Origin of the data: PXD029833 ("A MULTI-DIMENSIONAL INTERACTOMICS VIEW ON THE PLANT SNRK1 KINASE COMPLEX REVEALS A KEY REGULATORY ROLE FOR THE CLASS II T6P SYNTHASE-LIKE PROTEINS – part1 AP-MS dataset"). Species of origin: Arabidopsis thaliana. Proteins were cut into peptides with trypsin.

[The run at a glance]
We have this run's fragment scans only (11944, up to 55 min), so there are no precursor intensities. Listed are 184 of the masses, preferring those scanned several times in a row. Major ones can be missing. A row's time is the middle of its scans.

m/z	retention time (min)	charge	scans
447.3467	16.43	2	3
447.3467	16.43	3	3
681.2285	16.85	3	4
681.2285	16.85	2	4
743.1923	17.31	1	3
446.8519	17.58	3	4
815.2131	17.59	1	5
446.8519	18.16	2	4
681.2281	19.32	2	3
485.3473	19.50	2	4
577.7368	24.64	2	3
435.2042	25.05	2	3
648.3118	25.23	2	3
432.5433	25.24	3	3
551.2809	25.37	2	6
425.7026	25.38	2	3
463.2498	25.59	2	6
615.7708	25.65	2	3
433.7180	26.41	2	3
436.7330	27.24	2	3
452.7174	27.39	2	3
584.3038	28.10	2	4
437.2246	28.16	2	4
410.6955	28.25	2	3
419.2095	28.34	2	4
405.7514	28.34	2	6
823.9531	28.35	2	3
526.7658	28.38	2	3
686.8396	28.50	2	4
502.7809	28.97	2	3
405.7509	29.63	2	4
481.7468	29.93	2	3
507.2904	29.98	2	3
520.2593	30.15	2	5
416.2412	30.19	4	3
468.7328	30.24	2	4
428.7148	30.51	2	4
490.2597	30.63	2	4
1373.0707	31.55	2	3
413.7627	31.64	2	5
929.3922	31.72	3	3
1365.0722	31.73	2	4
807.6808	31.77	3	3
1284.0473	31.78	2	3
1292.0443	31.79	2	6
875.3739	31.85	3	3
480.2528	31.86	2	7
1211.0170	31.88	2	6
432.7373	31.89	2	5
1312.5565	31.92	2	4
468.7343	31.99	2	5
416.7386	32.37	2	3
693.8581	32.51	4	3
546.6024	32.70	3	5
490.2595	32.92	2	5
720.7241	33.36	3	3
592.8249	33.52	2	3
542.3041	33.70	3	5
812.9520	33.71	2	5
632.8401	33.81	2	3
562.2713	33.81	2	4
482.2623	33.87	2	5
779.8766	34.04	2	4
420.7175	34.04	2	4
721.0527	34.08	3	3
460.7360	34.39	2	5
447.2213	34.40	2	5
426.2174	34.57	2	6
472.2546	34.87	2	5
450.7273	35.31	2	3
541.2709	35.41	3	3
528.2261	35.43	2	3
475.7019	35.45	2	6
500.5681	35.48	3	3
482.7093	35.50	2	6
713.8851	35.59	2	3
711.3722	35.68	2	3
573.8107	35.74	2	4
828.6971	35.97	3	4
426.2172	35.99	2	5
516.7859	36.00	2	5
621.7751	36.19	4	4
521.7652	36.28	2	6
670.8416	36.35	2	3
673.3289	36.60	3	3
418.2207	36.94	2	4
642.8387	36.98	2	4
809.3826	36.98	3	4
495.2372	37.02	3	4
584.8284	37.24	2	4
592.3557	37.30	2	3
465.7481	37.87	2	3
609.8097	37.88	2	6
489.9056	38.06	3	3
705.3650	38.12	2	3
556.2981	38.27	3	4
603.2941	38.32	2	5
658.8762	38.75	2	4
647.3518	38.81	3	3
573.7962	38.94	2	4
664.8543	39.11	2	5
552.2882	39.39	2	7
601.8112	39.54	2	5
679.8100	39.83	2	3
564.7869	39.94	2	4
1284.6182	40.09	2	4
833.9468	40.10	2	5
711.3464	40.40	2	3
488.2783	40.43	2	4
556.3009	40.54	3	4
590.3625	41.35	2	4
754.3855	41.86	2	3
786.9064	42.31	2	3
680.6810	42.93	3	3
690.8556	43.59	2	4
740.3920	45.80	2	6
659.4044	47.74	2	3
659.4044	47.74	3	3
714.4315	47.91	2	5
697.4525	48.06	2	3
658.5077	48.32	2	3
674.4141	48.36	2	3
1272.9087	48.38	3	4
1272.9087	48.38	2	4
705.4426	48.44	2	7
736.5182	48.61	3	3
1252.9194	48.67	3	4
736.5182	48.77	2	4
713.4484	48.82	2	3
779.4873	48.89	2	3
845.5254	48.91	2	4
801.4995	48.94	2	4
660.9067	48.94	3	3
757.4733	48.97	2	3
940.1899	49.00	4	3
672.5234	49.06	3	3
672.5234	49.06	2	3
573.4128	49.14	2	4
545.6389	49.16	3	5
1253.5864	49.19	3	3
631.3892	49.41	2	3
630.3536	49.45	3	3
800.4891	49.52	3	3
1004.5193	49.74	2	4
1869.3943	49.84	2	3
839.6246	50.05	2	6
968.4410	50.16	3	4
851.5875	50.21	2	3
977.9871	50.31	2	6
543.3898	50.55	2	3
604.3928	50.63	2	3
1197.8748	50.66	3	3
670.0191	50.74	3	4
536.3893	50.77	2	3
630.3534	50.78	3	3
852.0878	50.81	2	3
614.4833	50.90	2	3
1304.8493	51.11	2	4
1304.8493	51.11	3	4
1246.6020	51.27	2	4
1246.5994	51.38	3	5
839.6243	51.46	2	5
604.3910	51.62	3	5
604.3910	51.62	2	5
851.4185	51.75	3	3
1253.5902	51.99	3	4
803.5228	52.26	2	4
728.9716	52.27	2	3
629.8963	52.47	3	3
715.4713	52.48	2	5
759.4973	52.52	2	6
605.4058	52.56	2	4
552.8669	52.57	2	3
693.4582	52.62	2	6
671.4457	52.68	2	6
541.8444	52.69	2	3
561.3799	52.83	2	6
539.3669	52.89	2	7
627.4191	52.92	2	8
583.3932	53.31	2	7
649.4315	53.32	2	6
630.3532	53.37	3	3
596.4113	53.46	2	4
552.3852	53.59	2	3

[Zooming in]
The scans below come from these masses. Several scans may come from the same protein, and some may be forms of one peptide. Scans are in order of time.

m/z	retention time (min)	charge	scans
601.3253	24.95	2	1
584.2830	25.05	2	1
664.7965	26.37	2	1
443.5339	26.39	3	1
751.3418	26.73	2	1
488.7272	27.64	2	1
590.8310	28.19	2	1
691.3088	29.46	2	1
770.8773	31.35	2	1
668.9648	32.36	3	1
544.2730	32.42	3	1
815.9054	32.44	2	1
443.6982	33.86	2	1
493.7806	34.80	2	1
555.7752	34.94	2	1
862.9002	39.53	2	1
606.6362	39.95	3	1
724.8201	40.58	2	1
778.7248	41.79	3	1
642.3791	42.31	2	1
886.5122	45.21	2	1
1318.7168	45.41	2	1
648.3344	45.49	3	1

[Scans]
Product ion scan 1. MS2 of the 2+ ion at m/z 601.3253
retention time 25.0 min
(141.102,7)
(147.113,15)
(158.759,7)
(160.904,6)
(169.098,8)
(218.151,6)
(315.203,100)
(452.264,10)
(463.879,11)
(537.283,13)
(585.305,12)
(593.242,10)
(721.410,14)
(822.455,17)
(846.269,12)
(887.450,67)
Matched peaks: 315.203 y3 | 887.450 b9 | 822.455 y8 | 147.113 y1 | 721.410 y7 | 537.283 y11++ | 452.264 y4 | 169.098 b2-NH3 | 218.151 y2
Call: KGGHTATPHPAK (confidence 99%)
Source protein: Histone deacetylase HDT2 (HDT2, Q56WH4)

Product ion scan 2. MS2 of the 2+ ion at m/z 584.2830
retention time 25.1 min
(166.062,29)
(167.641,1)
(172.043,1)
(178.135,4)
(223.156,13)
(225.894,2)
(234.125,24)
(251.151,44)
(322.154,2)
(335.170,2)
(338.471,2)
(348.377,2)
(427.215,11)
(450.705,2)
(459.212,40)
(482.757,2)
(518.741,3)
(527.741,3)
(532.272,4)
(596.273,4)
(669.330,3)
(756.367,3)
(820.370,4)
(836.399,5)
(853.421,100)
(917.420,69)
Matched peaks: 853.421 y7-CH4SO | 917.420 y7 | 251.151 b2 | 459.212 y3 | 223.156 a2 | 532.272 y4-CH4SO | 820.370 y6 | 596.273 y4 | 756.367 y6-CH4SO | 527.741 y8++ | 518.741 y8-H2O++ | 669.330 y5-CH4SO | 450.705 y7-NH3++ | 322.154 y2
Call: IHPSHHHM[Oxidation]R (confidence 99%)
Source protein: Protein FLX-like 2 (FLXL2, Q84TD8)

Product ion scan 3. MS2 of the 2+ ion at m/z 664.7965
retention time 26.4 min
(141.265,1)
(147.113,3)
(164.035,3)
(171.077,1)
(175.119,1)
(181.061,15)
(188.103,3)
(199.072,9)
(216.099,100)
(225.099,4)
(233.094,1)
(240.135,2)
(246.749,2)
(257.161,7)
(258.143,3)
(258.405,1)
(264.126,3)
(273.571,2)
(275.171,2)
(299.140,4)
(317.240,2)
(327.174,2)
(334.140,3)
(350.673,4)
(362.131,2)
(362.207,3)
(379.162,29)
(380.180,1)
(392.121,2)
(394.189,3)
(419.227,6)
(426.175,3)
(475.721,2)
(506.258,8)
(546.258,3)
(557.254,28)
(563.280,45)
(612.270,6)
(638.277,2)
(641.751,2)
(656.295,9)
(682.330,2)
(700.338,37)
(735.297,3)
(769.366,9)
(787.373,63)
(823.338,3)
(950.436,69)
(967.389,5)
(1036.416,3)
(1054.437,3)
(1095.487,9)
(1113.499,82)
Matched peaks: 216.099 b2 | 1113.499 y10 | 950.436 y9 | 787.373 y8 | 563.280 y6 | 700.338 y7 | 379.162 b3 | 557.254 y10++ | 769.366 y8-H2O | 199.072 b2-NH3 | 1095.487 y10-H2O | 506.258 y5 | 257.161 y2-H2O | 419.227 y4 | 967.389 b9 | 225.099 internal-SH | 350.673 y7++ | 362.207 y3 | 394.189 y8++ | 147.113 y1 | 258.143 y2-NH3 | 823.338 b7 | 1036.416 b10-H2O | 188.103 a2 | 546.258 y6-NH3 | 682.330 y7-H2O | 275.171 y2 | 475.721 y9++
Call: SQYYSHGSGSQK (confidence 99%)
Source protein: Protein FLX-like 3 (FLXL3, Q9C717)

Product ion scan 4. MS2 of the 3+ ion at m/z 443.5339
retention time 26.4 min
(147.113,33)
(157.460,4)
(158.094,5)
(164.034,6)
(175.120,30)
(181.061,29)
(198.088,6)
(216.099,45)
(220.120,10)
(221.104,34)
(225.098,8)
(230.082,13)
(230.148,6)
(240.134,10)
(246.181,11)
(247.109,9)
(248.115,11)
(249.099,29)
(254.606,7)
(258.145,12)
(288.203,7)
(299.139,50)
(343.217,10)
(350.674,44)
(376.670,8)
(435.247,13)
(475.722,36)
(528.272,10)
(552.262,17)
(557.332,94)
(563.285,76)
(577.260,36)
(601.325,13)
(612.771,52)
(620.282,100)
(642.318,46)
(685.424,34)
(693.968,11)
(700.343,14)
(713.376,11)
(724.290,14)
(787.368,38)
Same neutral mass as scan 3, at another charge and at about the same time. Recurring here: that scan's b2, y1, y6, y7, y7++, y8 and y9++.
Matched peaks: 563.285 y6 | 612.771 y11-NH3++ | 216.099 b2 | 350.674 y7++ | 787.368 y8 | 475.722 y9++ | 147.113 y1 | 700.343 y7 | 258.145 y2-NH3 | 198.088 b2-H2O
Call: SQYYSHGSGSQK (confidence 99%)
Source protein: Protein FLX-like 3 (FLXL3, Q9C717)

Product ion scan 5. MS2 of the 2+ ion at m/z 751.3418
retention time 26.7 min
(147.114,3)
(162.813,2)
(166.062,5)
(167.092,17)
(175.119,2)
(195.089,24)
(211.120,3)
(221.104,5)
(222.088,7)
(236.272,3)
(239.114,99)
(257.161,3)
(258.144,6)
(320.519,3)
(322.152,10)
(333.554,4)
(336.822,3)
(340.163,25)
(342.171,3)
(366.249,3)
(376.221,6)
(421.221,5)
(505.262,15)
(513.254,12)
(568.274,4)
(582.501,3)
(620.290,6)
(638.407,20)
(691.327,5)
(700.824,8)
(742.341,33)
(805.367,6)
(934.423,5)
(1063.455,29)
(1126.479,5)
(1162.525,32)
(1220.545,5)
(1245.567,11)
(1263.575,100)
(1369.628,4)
Matched peaks: 1263.575 y11 | 239.114 b2 | 742.341 parent-H2O++ | 1162.525 y10 | 1063.455 y9 | 340.163 b3 | 505.262 y4 | 1245.567 y11-H2O | 322.152 b3-H2O | 700.824 y12++ | 376.221 y3 | 258.144 y2-NH3 | 805.367 y7 | 620.290 y5 | 934.423 y8 | 691.327 y6 | 221.104 b2-H2O | 1126.479 b10 | 421.221 b4-H2O | 568.274 b5 | 147.114 y1 | 211.120 a2 | 257.161 y2-H2O
Call: THTVEENADETQK (confidence 99%)
Source protein: DEAD-box ATP-dependent RNA helicase 51 (RH51, Q9LIH9)

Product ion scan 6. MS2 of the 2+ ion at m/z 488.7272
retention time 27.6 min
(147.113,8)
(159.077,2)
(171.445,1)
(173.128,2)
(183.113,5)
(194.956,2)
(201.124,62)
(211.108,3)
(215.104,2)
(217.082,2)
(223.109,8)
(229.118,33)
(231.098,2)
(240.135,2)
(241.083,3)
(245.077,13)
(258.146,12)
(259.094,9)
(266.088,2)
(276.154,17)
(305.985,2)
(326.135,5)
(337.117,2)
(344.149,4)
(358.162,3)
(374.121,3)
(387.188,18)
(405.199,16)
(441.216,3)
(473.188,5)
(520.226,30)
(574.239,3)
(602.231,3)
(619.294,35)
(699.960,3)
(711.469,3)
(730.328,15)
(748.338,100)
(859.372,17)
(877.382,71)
Matched peaks: 748.338 y6 | 877.382 y7 | 201.124 a2 | 619.294 y5 | 229.118 b2 | 520.226 y4 | 387.188 y3-H2O | 276.154 y2 | 859.372 y7-H2O | 405.199 y3 | 730.328 y6-H2O | 245.077 internal-DE | 258.146 y2-H2O | 259.094 internal-EE | 147.113 y1 | 326.135 internal-EVD-H2O | 473.188 internal-EEVD | 344.149 internal-EVD | 241.083 internal-EE-H2O | 358.162 b3 | 374.121 internal-DEE | 211.108 b2-H2O | 215.104 internal-VD | 217.082 internal-DE-CO | 231.098 internal-EE-CO
Call: VEEVDEEK (confidence 99%)
Source protein: Heat shock protein 90-3 (HSP90-3, P51818) (or a close relative)

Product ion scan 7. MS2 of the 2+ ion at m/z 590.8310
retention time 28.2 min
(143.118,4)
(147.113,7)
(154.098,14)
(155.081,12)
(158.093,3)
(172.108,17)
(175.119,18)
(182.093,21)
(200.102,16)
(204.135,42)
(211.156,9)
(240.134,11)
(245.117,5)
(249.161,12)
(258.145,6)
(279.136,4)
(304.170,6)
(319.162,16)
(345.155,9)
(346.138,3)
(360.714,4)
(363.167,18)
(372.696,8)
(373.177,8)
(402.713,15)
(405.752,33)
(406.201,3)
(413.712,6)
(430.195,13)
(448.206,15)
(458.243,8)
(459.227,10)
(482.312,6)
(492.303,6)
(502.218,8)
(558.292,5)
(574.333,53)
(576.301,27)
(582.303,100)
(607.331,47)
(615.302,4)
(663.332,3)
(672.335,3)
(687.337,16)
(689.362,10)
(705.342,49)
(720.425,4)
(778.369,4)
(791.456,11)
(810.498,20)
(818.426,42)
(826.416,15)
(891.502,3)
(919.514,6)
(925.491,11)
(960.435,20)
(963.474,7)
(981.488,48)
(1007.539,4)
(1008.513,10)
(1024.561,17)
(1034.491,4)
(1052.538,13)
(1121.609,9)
Matched peaks: 574.333 y5 | 607.331 b5 | 175.119 y1 | 1024.561 y9 | 826.416 y7 | 791.456 b7 | 925.491 y8 | 689.362 y6 | 373.177 y3-NH3 | 413.712 y7++ | 304.170 b5++ | 492.303 b4 | 919.514 b8 | 360.714 b6++ | 1007.539 y9-NH3 | 720.425 b6 | 158.093 y1-NH3 | 672.335 y6-NH3
Call: RVVHDLAQSR (confidence 99%)
Source protein: Protein TIC110, chloroplastic (TIC110, Q8LPR9)
Probable second peptide in the scan: QAYIEKEDGK, 2+, precursor 590.80. Ions: 147.113 y1 | 200.102 b2 | 204.135 y2 | 319.162 y3 | 363.167 b3 | 448.206 y4 | 576.301 y5 | 705.342 y6 | 818.426 y7 | 981.488 y8

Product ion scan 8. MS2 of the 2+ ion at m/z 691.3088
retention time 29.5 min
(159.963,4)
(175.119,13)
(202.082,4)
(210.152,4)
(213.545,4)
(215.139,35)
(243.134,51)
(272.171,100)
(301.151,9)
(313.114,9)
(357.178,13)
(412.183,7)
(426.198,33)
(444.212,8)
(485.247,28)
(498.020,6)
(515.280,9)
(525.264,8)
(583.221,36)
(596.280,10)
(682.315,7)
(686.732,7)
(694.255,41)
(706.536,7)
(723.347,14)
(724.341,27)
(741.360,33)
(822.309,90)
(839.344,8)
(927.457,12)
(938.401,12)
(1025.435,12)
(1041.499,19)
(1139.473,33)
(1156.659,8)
Matched peaks: 272.171 y2 | 822.309 y7-NH3 | 243.134 b2 | 694.255 y6-NH3 | 583.221 y5 | 215.139 a2 | 741.360 y7-H3PO4 | 1139.473 y10 | 426.198 b4-H2O | 485.247 y5-H3PO4 | 1041.499 y10-H3PO4 | 175.119 y1 | 357.178 b3 | 927.457 y9-H3PO4 | 938.401 y8 | 1025.435 y9 | 301.151 internal-NSV | 525.264 b5-H2O | 839.344 y7 | 444.212 b4 | 682.315 parent-H2O++ | 202.082 internal-NS
Call: LENSVQQGSS[Phospho]PR (confidence 95%)
Source protein: DUF7798 domain-containing protein (At2g15860, A0A178VMJ6)

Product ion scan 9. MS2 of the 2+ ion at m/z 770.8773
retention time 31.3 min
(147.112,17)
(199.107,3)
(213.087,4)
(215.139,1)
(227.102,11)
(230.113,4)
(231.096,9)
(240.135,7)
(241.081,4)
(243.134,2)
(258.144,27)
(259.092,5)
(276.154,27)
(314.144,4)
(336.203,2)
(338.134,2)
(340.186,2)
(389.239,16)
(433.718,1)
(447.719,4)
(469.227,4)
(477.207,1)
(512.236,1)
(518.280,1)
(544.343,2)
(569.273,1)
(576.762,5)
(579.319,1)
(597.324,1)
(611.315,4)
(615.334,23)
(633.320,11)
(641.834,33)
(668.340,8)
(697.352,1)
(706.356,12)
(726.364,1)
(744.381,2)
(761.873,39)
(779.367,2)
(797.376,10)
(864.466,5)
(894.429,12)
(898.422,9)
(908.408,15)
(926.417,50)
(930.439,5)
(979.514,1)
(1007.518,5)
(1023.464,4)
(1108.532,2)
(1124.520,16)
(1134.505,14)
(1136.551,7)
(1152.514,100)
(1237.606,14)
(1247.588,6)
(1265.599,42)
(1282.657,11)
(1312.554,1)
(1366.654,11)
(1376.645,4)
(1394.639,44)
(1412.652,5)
Matched peaks: 1152.514 b10 | 926.417 b8 | 1394.639 b12 | 1265.599 b11 | 761.873 parent-H2O++ | 641.834 y11++ | 276.154 y2 | 258.144 y2-H2O | 615.334 y5 | 147.112 y1 | 389.239 y3 | 1124.520 a10 | 908.408 b8-H2O | 1134.505 b10-H2O | 1237.606 a11 | 706.356 y12++ | 1282.657 y11 | 227.102 internal-EP | 633.320 y11-NH3++ | 1366.654 a12 | 797.376 b7 | 898.422 a8 | 231.096 a2 | 668.340 b6 | 1247.588 b11-H2O | 259.092 b2 | 576.762 b10++ | 930.439 y8 | 611.315 b5 | 241.081 b2-H2O | 1376.645 b12-H2O | 469.227 internal-EPEI | 1023.464 b9 | 199.107 internal-EP-CO | 340.186 internal-PEI | 779.367 b7-H2O | 243.134 internal-EI | 744.381 y6 | 338.134 b3-H2O | 726.364 y6-H2O | 518.280 y4 | 597.324 y5-H2O | 697.352 y12-H2O++ | 215.139 internal-EI-CO | 512.236 b9++
Call: EEPVRGEEPEIEK (confidence 99%)
Source protein: DUF7798 domain-containing protein (At2g15860, A0A178VMJ6)

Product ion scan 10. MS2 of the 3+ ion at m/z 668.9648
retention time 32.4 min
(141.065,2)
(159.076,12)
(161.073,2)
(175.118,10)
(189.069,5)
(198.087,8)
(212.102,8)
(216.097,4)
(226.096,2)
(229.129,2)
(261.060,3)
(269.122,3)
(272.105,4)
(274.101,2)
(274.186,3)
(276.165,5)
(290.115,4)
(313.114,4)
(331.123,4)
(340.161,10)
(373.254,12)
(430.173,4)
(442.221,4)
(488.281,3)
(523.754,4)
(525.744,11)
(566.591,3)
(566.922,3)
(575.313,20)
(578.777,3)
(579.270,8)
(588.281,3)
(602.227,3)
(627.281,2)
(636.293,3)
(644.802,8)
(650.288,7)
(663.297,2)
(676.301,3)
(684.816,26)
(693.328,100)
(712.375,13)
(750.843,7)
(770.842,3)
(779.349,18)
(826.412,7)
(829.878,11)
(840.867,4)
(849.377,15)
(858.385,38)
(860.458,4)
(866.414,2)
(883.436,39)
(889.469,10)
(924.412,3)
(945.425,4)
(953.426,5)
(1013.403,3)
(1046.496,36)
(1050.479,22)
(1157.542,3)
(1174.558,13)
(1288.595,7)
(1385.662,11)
Matched peaks: 693.328 y12++ | 883.436 y8 | 858.385 y16++ | 1046.496 y9 | 684.816 y12-NH3++ | 575.313 y5 | 779.349 y14++ | 849.377 y16-H2O++ | 712.375 y6 | 1174.558 y10 | 159.076 b2 | 373.254 y3 | 1385.662 y12 | 829.878 y15++ | 175.118 y1 | 340.161 internal-PNQ | 212.102 internal-PN | 198.087 internal-GTG-H2O | 579.270 y10-NH3++ | 644.802 y11++ | 826.412 y7 | 750.843 y13++ | 1288.595 y11 | 189.069 internal-GM | 523.754 y9++ | 272.105 b3-H2O | 290.115 b3 | 216.097 internal-GTG | 430.173 b5-H2O | 331.123 internal-GTGD | 442.221 y8++ | 770.842 y14-NH3++ | 274.186 y2 | 488.281 y4 | 636.293 y11-NH3++ | 578.777 y10-H2O++ | 602.227 b7-H2O | 274.101 internal-TGD | 161.073 internal-GM-CO | 141.065 b2-H2O | 866.414 y8-NH3
Call: TGMGTGDPNQYGNHSDVVR (confidence 99%)
Source protein: Protein ESSENTIAL FOR POTEXVIRUS ACCUMULATION 1 (EXA1, Q9FMM3)

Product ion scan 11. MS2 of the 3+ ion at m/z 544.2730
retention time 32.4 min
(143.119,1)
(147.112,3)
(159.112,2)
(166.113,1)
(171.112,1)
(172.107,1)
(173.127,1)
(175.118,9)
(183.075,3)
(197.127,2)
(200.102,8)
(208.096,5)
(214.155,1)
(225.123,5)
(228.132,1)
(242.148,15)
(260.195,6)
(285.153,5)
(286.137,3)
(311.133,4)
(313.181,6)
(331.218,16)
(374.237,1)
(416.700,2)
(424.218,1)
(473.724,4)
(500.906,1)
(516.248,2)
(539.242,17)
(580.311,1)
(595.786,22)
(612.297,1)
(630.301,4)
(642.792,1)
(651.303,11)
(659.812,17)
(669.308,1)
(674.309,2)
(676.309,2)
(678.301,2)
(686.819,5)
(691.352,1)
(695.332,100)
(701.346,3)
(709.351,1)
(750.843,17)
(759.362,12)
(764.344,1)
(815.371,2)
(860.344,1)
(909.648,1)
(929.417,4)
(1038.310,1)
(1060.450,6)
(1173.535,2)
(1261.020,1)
Matched peaks: 695.332 y12++ | 595.786 y10++ | 750.843 y13-NH3++ | 539.242 y9++ | 659.812 y11++ | 331.218 y2 | 242.148 b2 | 759.362 y13++ | 651.303 y11-NH3++ | 175.118 y1 | 200.102 internal-QA | 313.181 b3 | 1060.450 y9-NH3 | 225.123 b2-NH3 | 686.819 y12-NH3++ | 473.724 y8++ | 929.417 y8-NH3 | 1173.535 y10-NH3 | 416.700 y7++ | 516.248 y4-NH3 | 815.371 y7-NH3 | 166.113 y2++ | 214.155 a2 | 172.107 internal-QA-CO | 424.218 b4-NH3
Call: LQAQLMNNANSDRR (confidence 99%)
Source protein: Protein FLX-like 2 (FLXL2, Q84TD8)

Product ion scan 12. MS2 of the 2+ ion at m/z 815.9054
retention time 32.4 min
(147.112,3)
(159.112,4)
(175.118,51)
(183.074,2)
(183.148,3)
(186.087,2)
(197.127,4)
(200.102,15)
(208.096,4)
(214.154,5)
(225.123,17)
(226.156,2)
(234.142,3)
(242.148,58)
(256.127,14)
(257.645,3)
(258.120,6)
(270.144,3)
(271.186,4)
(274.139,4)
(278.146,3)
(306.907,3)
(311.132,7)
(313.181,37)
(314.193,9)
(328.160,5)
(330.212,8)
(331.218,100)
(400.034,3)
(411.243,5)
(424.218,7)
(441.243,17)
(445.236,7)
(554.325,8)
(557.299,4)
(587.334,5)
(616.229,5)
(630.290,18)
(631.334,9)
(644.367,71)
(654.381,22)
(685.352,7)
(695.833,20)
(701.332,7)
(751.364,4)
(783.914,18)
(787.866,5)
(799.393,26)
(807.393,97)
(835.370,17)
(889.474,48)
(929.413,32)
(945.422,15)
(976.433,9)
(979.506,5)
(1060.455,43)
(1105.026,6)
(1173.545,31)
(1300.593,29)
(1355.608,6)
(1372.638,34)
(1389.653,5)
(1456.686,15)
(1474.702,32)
Same neutral mass as scan 11, at another charge and at about the same time. The peaks in common include that scan's b2, b3, y1 and y2.
Matched peaks: 331.218 y2 | 807.393 parent-NH3++ | 242.148 b2 | 175.118 y1 | 1060.455 y9-NH3 | 313.181 b3 | 1372.638 y12-NH3 | 929.413 y8-NH3 | 1173.545 y10-NH3 | 1300.593 b12 | 630.290 y5-NH3 | 441.243 b4 | 225.123 b2-NH3 | 1456.686 b13 | 200.102 internal-QA | 314.193 y2-NH3 | 554.325 b5 | 424.218 b4-NH3 | 701.332 y6-NH3 | 214.154 a2 | 1389.653 y12 | 328.160 internal-QAQ | 186.087 internal-NA
Call: LQAQLMNNANSDRR (confidence 90%)
Source protein: Protein FLX-like 2 (FLXL2, Q84TD8)

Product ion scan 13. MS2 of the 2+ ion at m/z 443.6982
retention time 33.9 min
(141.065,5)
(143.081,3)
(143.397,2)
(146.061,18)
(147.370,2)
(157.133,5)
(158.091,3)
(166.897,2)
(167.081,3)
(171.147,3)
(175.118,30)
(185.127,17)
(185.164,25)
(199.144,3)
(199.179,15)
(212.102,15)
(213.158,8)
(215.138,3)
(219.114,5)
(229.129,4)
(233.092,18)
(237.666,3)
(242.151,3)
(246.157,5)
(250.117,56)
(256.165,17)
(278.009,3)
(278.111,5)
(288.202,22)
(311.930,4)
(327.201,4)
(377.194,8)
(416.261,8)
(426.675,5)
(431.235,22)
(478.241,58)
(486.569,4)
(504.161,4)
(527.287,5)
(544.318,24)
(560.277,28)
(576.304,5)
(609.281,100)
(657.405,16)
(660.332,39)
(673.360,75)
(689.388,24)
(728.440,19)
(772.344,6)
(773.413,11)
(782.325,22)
Matched peaks: 609.281 y5 | 478.241 y4 | 250.117 a2 | 175.118 y1 | 377.194 y3 | 772.344 y6 | 278.111 b2 | 246.157 y2 | 229.129 y2-NH3 | 158.091 y1-NH3
Call: NYMTMAR (confidence 99%)
Source protein: Protein FLX-like 2 (FLXL2, Q84TD8)

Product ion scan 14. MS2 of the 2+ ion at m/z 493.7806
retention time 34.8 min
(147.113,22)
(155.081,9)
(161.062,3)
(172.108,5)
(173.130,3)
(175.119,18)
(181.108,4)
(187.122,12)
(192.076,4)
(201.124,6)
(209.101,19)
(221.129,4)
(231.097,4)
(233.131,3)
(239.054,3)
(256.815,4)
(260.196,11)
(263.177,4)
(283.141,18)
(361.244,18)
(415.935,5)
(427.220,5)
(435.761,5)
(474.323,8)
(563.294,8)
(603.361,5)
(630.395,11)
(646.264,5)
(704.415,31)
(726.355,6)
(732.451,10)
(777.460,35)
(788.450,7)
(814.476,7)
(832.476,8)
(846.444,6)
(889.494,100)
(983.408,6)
Matched peaks: 889.494 y8 | 704.415 y6 | 147.113 y1 | 361.244 y3 | 283.141 b3 | 260.196 y2 | 155.081 b2 | 474.323 y4 | 832.476 y7 | 231.097 internal-TE
Call: PGQTEITLK (confidence 99%)
Source protein: Protein TIC110, chloroplastic (TIC110, Q8LPR9)

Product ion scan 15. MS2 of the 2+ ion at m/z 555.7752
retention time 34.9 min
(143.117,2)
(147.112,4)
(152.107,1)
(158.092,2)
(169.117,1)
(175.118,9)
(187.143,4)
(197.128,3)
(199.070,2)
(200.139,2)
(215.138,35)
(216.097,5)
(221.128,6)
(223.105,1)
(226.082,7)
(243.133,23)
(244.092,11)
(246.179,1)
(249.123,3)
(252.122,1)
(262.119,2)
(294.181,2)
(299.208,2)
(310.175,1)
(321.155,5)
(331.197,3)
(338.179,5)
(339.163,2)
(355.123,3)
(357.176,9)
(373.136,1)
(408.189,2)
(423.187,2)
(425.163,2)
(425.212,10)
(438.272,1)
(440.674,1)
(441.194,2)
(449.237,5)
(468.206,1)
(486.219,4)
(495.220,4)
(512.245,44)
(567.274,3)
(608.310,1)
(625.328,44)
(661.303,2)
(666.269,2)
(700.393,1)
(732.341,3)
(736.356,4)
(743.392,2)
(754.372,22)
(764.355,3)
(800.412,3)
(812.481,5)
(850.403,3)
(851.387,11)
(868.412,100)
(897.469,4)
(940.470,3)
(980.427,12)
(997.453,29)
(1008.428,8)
Matched peaks: 868.412 y7 | 512.245 y4 | 625.328 y5 | 215.138 a2 | 997.453 y8 | 243.133 b2 | 754.372 y6 | 980.427 y8-NH3 | 851.387 y7-NH3 | 244.092 internal-EN | 425.212 y3 | 175.118 y1 | 357.176 b3 | 226.082 internal-EN-H2O | 216.097 internal-EN-CO | 338.179 y2 | 321.155 y2-NH3 | 486.219 b4 | 495.220 y4-NH3 | 736.356 y6-H2O | 850.403 y7-H2O | 355.123 internal-ENE-H2O | 158.092 y1-NH3 | 408.189 y3-NH3 | 339.163 b3-H2O | 373.136 internal-ENE | 468.206 b4-H2O
Call: LENELSSYR (confidence 99%)
Source protein: COP9 signalosome complex subunit 1 (CSN1, P45432)

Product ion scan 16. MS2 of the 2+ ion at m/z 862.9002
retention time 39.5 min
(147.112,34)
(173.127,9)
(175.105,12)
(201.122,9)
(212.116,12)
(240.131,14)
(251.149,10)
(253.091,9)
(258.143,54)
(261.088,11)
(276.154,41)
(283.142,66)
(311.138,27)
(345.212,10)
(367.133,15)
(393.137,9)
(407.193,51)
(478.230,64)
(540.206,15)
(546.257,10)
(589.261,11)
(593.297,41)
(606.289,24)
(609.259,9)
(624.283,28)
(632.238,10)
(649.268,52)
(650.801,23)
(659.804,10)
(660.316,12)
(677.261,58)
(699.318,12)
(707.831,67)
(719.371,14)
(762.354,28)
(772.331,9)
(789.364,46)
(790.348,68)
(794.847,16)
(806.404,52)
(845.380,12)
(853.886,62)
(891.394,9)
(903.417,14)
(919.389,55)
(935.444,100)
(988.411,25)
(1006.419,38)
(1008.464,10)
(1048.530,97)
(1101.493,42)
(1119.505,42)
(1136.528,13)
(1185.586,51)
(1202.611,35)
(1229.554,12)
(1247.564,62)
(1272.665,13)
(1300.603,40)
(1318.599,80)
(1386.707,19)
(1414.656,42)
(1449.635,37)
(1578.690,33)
Matched peaks: 935.444 y8 | 1048.530 y9 | 1318.599 b11 | 790.348 b6 | 707.831 y12++ | 283.142 a2 | 478.230 y4 | 1247.564 b10 | 853.886 parent-H2O++ | 677.261 b5 | 919.389 b7 | 258.143 y2-H2O | 649.268 a5 | 806.404 y7 | 1185.586 y10 | 407.193 y3 | 789.364 y13++ | 1101.493 b9-H2O | 1119.505 b9 | 1414.656 y12 | 593.297 y10++ | 276.154 y2 | 1300.603 y11 | 1006.419 b8 | 1449.635 b12 | 147.112 y1 | 1578.690 b13 | 624.283 b10++ | 762.354 a6 | 311.138 b2 | 988.411 b8-H2O | 606.289 y5 | 367.133 internal-NDH | 540.206 b4 | 719.371 y6 | 699.318 y12-NH3++ | 1229.554 b10-H2O | 589.261 y5-NH3 | 261.088 internal-ME | 251.149 internal-HL | 659.804 b11++ | 393.137 internal-YND | 201.122 internal-SL | 772.331 b6-H2O | 253.091 internal-DH | 891.394 a7 | 173.127 internal-SL-CO
Call: FYNDHLESLQAMEK (confidence 99%)
Source protein: Protein FLX-like 2 (FLXL2, Q84TD8)

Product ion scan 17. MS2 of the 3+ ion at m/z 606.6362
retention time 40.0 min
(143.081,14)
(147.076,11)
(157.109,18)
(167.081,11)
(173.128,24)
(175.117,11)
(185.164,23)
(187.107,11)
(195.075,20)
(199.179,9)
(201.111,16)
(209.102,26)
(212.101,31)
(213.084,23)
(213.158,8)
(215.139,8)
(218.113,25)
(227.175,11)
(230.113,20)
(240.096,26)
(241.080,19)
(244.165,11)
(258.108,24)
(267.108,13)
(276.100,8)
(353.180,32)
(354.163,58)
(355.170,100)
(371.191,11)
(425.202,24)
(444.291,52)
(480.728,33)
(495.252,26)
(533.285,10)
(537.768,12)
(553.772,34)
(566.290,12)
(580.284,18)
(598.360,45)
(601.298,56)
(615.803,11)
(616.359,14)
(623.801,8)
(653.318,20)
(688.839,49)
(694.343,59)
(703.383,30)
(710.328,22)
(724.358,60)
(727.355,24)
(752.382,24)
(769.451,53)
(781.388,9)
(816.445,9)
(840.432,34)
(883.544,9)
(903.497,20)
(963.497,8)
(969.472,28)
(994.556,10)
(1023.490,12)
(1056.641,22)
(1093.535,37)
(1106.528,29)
Matched peaks: 355.170 y3 | 724.358 y13++ | 694.343 b7-H2O | 354.163 b3-NH3 | 601.298 b11-H2O++ | 688.839 y12++ | 840.432 y7 | 553.772 y9++ | 480.728 b9-H2O++ | 353.180 b3-H2O | 1106.528 y9 | 969.472 y8 | 240.096 b2-H2O | 209.102 internal-HA | 495.252 b5-H2O | 218.113 y2 | 727.355 y6 | 258.108 b2 | 425.202 b4-NH3 | 710.328 y6-NH3 | 230.113 a2 | 653.318 y11++ | 241.080 b2-NH3 | 143.081 internal-AA | 267.108 internal-HE | 537.768 b10-NH3++ | 566.290 b6-H2O | 371.191 b3 | 147.076 y1
Call: QELAAAQHEIQMLHAQ (confidence 99%)
Source protein: Protein FLX-like 2 (FLXL2, Q84TD8)

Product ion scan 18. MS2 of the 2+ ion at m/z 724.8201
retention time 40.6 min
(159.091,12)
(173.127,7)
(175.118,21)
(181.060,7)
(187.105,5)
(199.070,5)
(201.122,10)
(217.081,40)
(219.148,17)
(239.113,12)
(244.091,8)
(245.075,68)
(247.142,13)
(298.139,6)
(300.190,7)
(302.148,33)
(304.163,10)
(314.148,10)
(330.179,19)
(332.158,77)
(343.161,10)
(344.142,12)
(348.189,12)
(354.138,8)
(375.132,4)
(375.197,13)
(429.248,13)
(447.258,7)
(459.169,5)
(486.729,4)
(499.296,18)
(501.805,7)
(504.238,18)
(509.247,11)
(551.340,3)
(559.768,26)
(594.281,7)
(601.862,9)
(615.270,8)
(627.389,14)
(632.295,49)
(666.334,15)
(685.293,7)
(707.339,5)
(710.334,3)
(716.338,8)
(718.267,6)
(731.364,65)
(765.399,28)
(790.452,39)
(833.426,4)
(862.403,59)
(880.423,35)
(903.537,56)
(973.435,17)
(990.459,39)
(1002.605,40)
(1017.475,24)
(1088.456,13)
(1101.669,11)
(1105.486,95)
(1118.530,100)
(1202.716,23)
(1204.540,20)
Matched peaks: 1105.486 y9 | 245.075 b2 | 731.364 y6 | 862.403 y7 | 632.295 y5 | 217.081 a2 | 990.459 y8 | 175.118 y1 | 504.238 y4 | 973.435 y8-NH3 | 375.197 y3 | 1088.456 y9-NH3 | 344.142 b3 | 304.163 y2 | 343.161 internal-VDQ | 615.270 y5-NH3 | 244.091 internal-DQ | 718.267 b6 | 459.169 b4 | 375.132 internal-DQM | 486.729 y8-H2O++
Call: DEVDQMVQEAER (confidence 99%)
Source protein: Heat shock 70 kDa protein 6, chloroplastic (HSP70-6, Q9STW6)

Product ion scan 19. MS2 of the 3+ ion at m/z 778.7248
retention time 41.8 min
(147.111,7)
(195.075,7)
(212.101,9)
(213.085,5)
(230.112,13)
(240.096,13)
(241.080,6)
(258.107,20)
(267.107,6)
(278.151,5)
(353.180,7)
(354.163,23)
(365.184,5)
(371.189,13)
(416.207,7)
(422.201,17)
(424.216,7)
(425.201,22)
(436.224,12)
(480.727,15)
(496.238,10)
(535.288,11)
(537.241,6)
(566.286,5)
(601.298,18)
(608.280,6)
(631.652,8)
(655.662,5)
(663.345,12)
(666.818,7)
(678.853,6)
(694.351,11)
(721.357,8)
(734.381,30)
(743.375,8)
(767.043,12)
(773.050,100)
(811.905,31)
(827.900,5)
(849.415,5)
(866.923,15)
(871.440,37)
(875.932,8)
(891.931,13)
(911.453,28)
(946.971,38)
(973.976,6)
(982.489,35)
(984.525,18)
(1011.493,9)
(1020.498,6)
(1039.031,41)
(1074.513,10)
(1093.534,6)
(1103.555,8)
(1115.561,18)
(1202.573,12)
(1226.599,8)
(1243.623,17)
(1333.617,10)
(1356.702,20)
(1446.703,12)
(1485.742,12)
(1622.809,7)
Relative to scan 17, the neutral mass is about 516.27 Da heavier. Recurring here: scan 17's b2 and b3. Shifted by that mass: scan 17's y1 to 663.345 (y6 here), y2 to 734.381 (y7 here), y3 to 871.440 (y8 here), y6 to 1243.623 (y11 here), y7 to 1356.702 (y12 here).
Matched peaks: 773.050 parent-NH3+++ | 1039.031 y19++ | 946.971 y17++ | 871.440 y8 | 982.489 y18++ | 811.905 y14++ | 734.381 y7 | 911.453 y16++ | 354.163 b3-NH3 | 425.201 b4-NH3 | 258.107 b2 | 1356.702 y12 | 601.298 b11-H2O++ | 1115.561 y10 | 984.525 y9 | 422.201 y4 | 1243.623 y11 | 480.727 b9-H2O++ | 866.923 y15-H2O++ | 240.096 b2-H2O | 230.112 a2 | 371.189 b3 | 891.931 b16-NH3++ | 1485.742 y13 | 1202.573 b11-NH3 | 663.345 y6 | 1446.703 b13-NH3 | 436.224 y8++ | 694.351 b7-H2O | 535.288 y5 | 496.238 b5-NH3 | 1333.617 b12-NH3 | 1074.513 b10-NH3 | 1226.599 y11-NH3 | 1103.555 y20++ | 875.932 y15++ | 743.375 y13++ | 424.216 b4-H2O | 1622.809 y14 | 353.180 b3-H2O | 416.207 b8-H2O++ | 147.111 y1 | 666.818 b12-H2O++ | 1020.498 b19-NH3++ | 241.080 b2-NH3 | 678.853 y12++ | 267.107 internal-HE | 973.976 y18-NH3++ | 827.900 b15-NH3++ | 365.184 y3 | 566.286 b6-H2O | 849.415 b8 | 278.151 y2
Call: QELAAAQHEIQMLHAQIGSMK (confidence 99%)
Source protein: Protein FLX-like 2 (FLXL2, Q84TD8)

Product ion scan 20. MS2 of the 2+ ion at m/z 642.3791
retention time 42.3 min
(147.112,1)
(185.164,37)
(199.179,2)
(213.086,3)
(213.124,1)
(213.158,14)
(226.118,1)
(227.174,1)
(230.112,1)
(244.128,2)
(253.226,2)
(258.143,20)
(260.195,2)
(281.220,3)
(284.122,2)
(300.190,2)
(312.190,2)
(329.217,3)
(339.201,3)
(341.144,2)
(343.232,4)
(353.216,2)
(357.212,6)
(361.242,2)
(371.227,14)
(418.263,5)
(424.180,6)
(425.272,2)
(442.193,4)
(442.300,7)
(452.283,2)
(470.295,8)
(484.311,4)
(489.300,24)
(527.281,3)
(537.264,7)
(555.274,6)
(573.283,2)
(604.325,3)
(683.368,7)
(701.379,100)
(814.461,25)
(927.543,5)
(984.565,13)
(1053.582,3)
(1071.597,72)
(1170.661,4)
Matched peaks: 701.379 y7 | 1071.597 y11 | 185.164 a2 | 814.461 y8 | 489.300 y5 | 258.143 internal-SGL | 371.227 internal-SGLI | 213.158 b2 | 984.565 y10 | 470.295 b5 | 442.300 a5 | 683.368 y7-H2O | 357.212 b4 | 555.274 internal-PDAGTL | 927.543 y9 | 418.263 y4 | 343.232 y3-H2O | 442.193 internal-PDAGT | 1170.661 y12 | 1053.582 y11-H2O | 604.325 y6 | 329.217 a4 | 339.201 b4-H2O | 213.086 internal-PD | 284.122 internal-PDA | 452.283 b5-H2O | 341.144 internal-PDAG | 199.179 internal-LI-CO | 260.195 y2 | 361.242 y3 | 300.190 b3 | 244.128 internal-VSG | 230.112 internal-AGT | 147.112 y1 | 226.118 internal-VSG-H2O | 227.174 internal-LI
Call: LVSGLIPDAGTLK (confidence 99%)
Source protein: Water stress and hypersensitive response domain-containing protein (AXX17_At2g41600, A0A178VUS5)

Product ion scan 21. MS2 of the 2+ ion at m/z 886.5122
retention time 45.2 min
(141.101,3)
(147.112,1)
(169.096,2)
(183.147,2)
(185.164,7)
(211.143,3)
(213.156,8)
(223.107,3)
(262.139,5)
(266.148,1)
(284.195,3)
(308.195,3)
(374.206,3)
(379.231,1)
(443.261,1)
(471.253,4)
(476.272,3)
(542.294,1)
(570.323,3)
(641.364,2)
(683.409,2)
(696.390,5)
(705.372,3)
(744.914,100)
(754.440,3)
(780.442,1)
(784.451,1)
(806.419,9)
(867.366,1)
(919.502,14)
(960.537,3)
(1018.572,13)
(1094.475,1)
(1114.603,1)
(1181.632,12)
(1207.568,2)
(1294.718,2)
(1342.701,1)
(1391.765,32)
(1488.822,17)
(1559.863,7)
Matched peaks: 744.914 y13++ | 1391.765 y12 | 1488.822 y13 | 919.502 y8 | 1018.572 y9 | 1181.632 y10 | 806.419 y7 | 213.156 b2 | 185.164 a2 | 1559.863 y14 | 262.139 y2 | 696.390 y12++ | 754.440 b7 | 570.323 internal-PPLYV | 374.206 internal-PLY | 141.101 internal-AP-CO | 284.195 b3 | 211.143 internal-PL | 308.195 internal-PPL | 476.272 y4 | 705.372 y6 | 1294.718 y11 | 169.096 internal-AP | 183.147 internal-PL-CO | 683.409 internal-PPLYVL | 266.148 internal-APP | 147.112 y1 | 780.442 y14++ | 379.231 internal-APPL
Call: LVAPPLYVLTTQTLDK (confidence 99%)
Source protein: Eukaryotic translation initiation factor 2 subunit alpha homolog (At2g40290, Q9SIZ2)

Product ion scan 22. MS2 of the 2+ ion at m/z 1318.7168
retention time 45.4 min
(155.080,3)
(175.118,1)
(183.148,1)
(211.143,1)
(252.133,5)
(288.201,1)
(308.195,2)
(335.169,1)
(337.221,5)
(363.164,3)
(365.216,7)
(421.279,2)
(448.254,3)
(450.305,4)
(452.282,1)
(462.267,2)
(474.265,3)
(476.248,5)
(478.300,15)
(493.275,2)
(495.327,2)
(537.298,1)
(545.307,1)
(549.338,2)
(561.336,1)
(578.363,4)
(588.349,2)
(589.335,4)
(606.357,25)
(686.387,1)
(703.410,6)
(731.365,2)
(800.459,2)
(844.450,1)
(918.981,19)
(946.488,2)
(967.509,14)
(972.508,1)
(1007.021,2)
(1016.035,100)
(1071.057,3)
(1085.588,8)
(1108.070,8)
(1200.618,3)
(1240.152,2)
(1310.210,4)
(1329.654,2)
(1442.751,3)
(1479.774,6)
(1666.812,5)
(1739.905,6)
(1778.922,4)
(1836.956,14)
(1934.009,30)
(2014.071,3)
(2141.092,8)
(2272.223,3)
Matched peaks: 1016.035 y18++ | 1934.009 y17 | 606.357 b6 | 918.981 y16++ | 478.300 b5 | 1836.956 y16 | 967.509 y17++ | 1085.588 y9 | 2141.092 y19-H2O | 365.216 b4 | 1739.905 y15 | 703.410 b7 | 252.133 b3 | 337.221 a4 | 476.248 internal-PPPPS | 578.363 a6 | 589.335 b6-NH3 | 450.305 a5 | 474.265 y4 | 1442.751 y12 | 1071.057 y19-H2O++ | 155.080 b2 | 2272.223 y20 | 1200.618 y10 | 1329.654 y11 | 308.195 internal-PPL | 588.349 b6-H2O | 731.365 y6 | 1007.021 y18-H2O++ | 421.279 internal-PPLL | 549.338 internal-PPLLQ | 800.459 b8 | 972.508 y8 | 211.143 internal-PL | 288.201 y2 | 175.118 y1 | 844.450 y7 | 183.148 internal-PL-CO | 686.387 b7-NH3 | 452.282 internal-PLLQ
Call: GPPLLQPPPPSLLEDLQIQEGEIR (confidence 99%)
Source protein: Protein FLX-like 3 (FLXL3, Q9C717)

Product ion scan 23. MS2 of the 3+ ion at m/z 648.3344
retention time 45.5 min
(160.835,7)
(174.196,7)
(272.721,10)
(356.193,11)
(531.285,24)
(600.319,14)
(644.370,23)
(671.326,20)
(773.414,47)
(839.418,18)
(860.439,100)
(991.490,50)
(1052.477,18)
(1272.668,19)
Matched peaks: 860.439 y7 | 991.490 y8 | 773.414 y6 | 531.285 y4 | 644.370 y5 | 671.326 b6 | 1272.668 y11 | 839.418 b8 | 356.193 internal-VQQ
Call: SDVQQIPALMSELENLR (confidence 90%)
Source protein: Protein FLX-like 2 (FLXL2, Q84TD8)

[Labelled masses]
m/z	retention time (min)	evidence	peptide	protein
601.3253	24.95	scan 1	KGGHTATPHPAK	HDT2
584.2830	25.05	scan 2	IHPSHHHM[Oxidation]R	FLXL2
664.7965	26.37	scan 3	SQYYSHGSGSQK	FLXL3
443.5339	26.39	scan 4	SQYYSHGSGSQK	FLXL3
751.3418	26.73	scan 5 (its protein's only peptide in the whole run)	THTVEENADETQK	RH51 (rests on one peptide)
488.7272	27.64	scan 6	VEEVDEEK	HSP90-3 (or a close relative)
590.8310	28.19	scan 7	RVVHDLAQSR	TIC110
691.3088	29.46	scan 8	LENSVQQGSS[Phospho]PR	DUF7798 domain-containing protein (A0A178VMJ6)
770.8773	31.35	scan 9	EEPVRGEEPEIEK	DUF7798 domain-containing protein (A0A178VMJ6)
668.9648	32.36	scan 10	TGMGTGDPNQYGNHSDVVR	EXA1
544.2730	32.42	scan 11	LQAQLMNNANSDRR	FLXL2
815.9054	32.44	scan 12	LQAQLMNNANSDRR	FLXL2
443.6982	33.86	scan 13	NYMTMAR	FLXL2
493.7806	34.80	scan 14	PGQTEITLK	TIC110
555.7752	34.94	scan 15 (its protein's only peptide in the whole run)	LENELSSYR	CSN1 (rests on one peptide)
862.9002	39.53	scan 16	FYNDHLESLQAMEK	FLXL2
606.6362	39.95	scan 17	QELAAAQHEIQMLHAQ	FLXL2
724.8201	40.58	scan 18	DEVDQMVQEAER	HSP70-6
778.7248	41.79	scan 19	QELAAAQHEIQMLHAQIGSMK	FLXL2
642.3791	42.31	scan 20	LVSGLIPDAGTLK	Water stress and hypersensitive response domain-containing protein (A0A178VUS5)
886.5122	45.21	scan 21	LVAPPLYVLTTQTLDK	At2g40290
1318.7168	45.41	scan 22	GPPLLQPPPPSLLEDLQIQEGEIR	FLXL3
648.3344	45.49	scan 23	SDVQQIPALMSELENLR	FLXL2

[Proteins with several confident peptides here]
- Scans 2, 11, 12, 13, 16, 17, 19 and 23: 7 peptides of Protein FLX-like 2 (FLXL2, Q84TD8). These scans cover residues 7-15, 88-108, 172-188, 204-224 and 229-242 of its 359 residues.
- Scans 3, 4 and 22: 2 peptides of Protein FLX-like 3 (FLXL3, Q9C717). These scans cover residues 30-53 and 265-276 of its 283 residues.
- Scans 7 and 14: 2 peptides of Protein TIC110, chloroplastic (TIC110, Q8LPR9). These scans cover residues 701-709 and 905-914 of its 1016 residues.
- Scans 8 and 9: 2 peptides of DUF7798 domain-containing protein (At2g15860, A0A178VMJ6). These scans cover residues 17-29 and 169-180 of its 512 residues.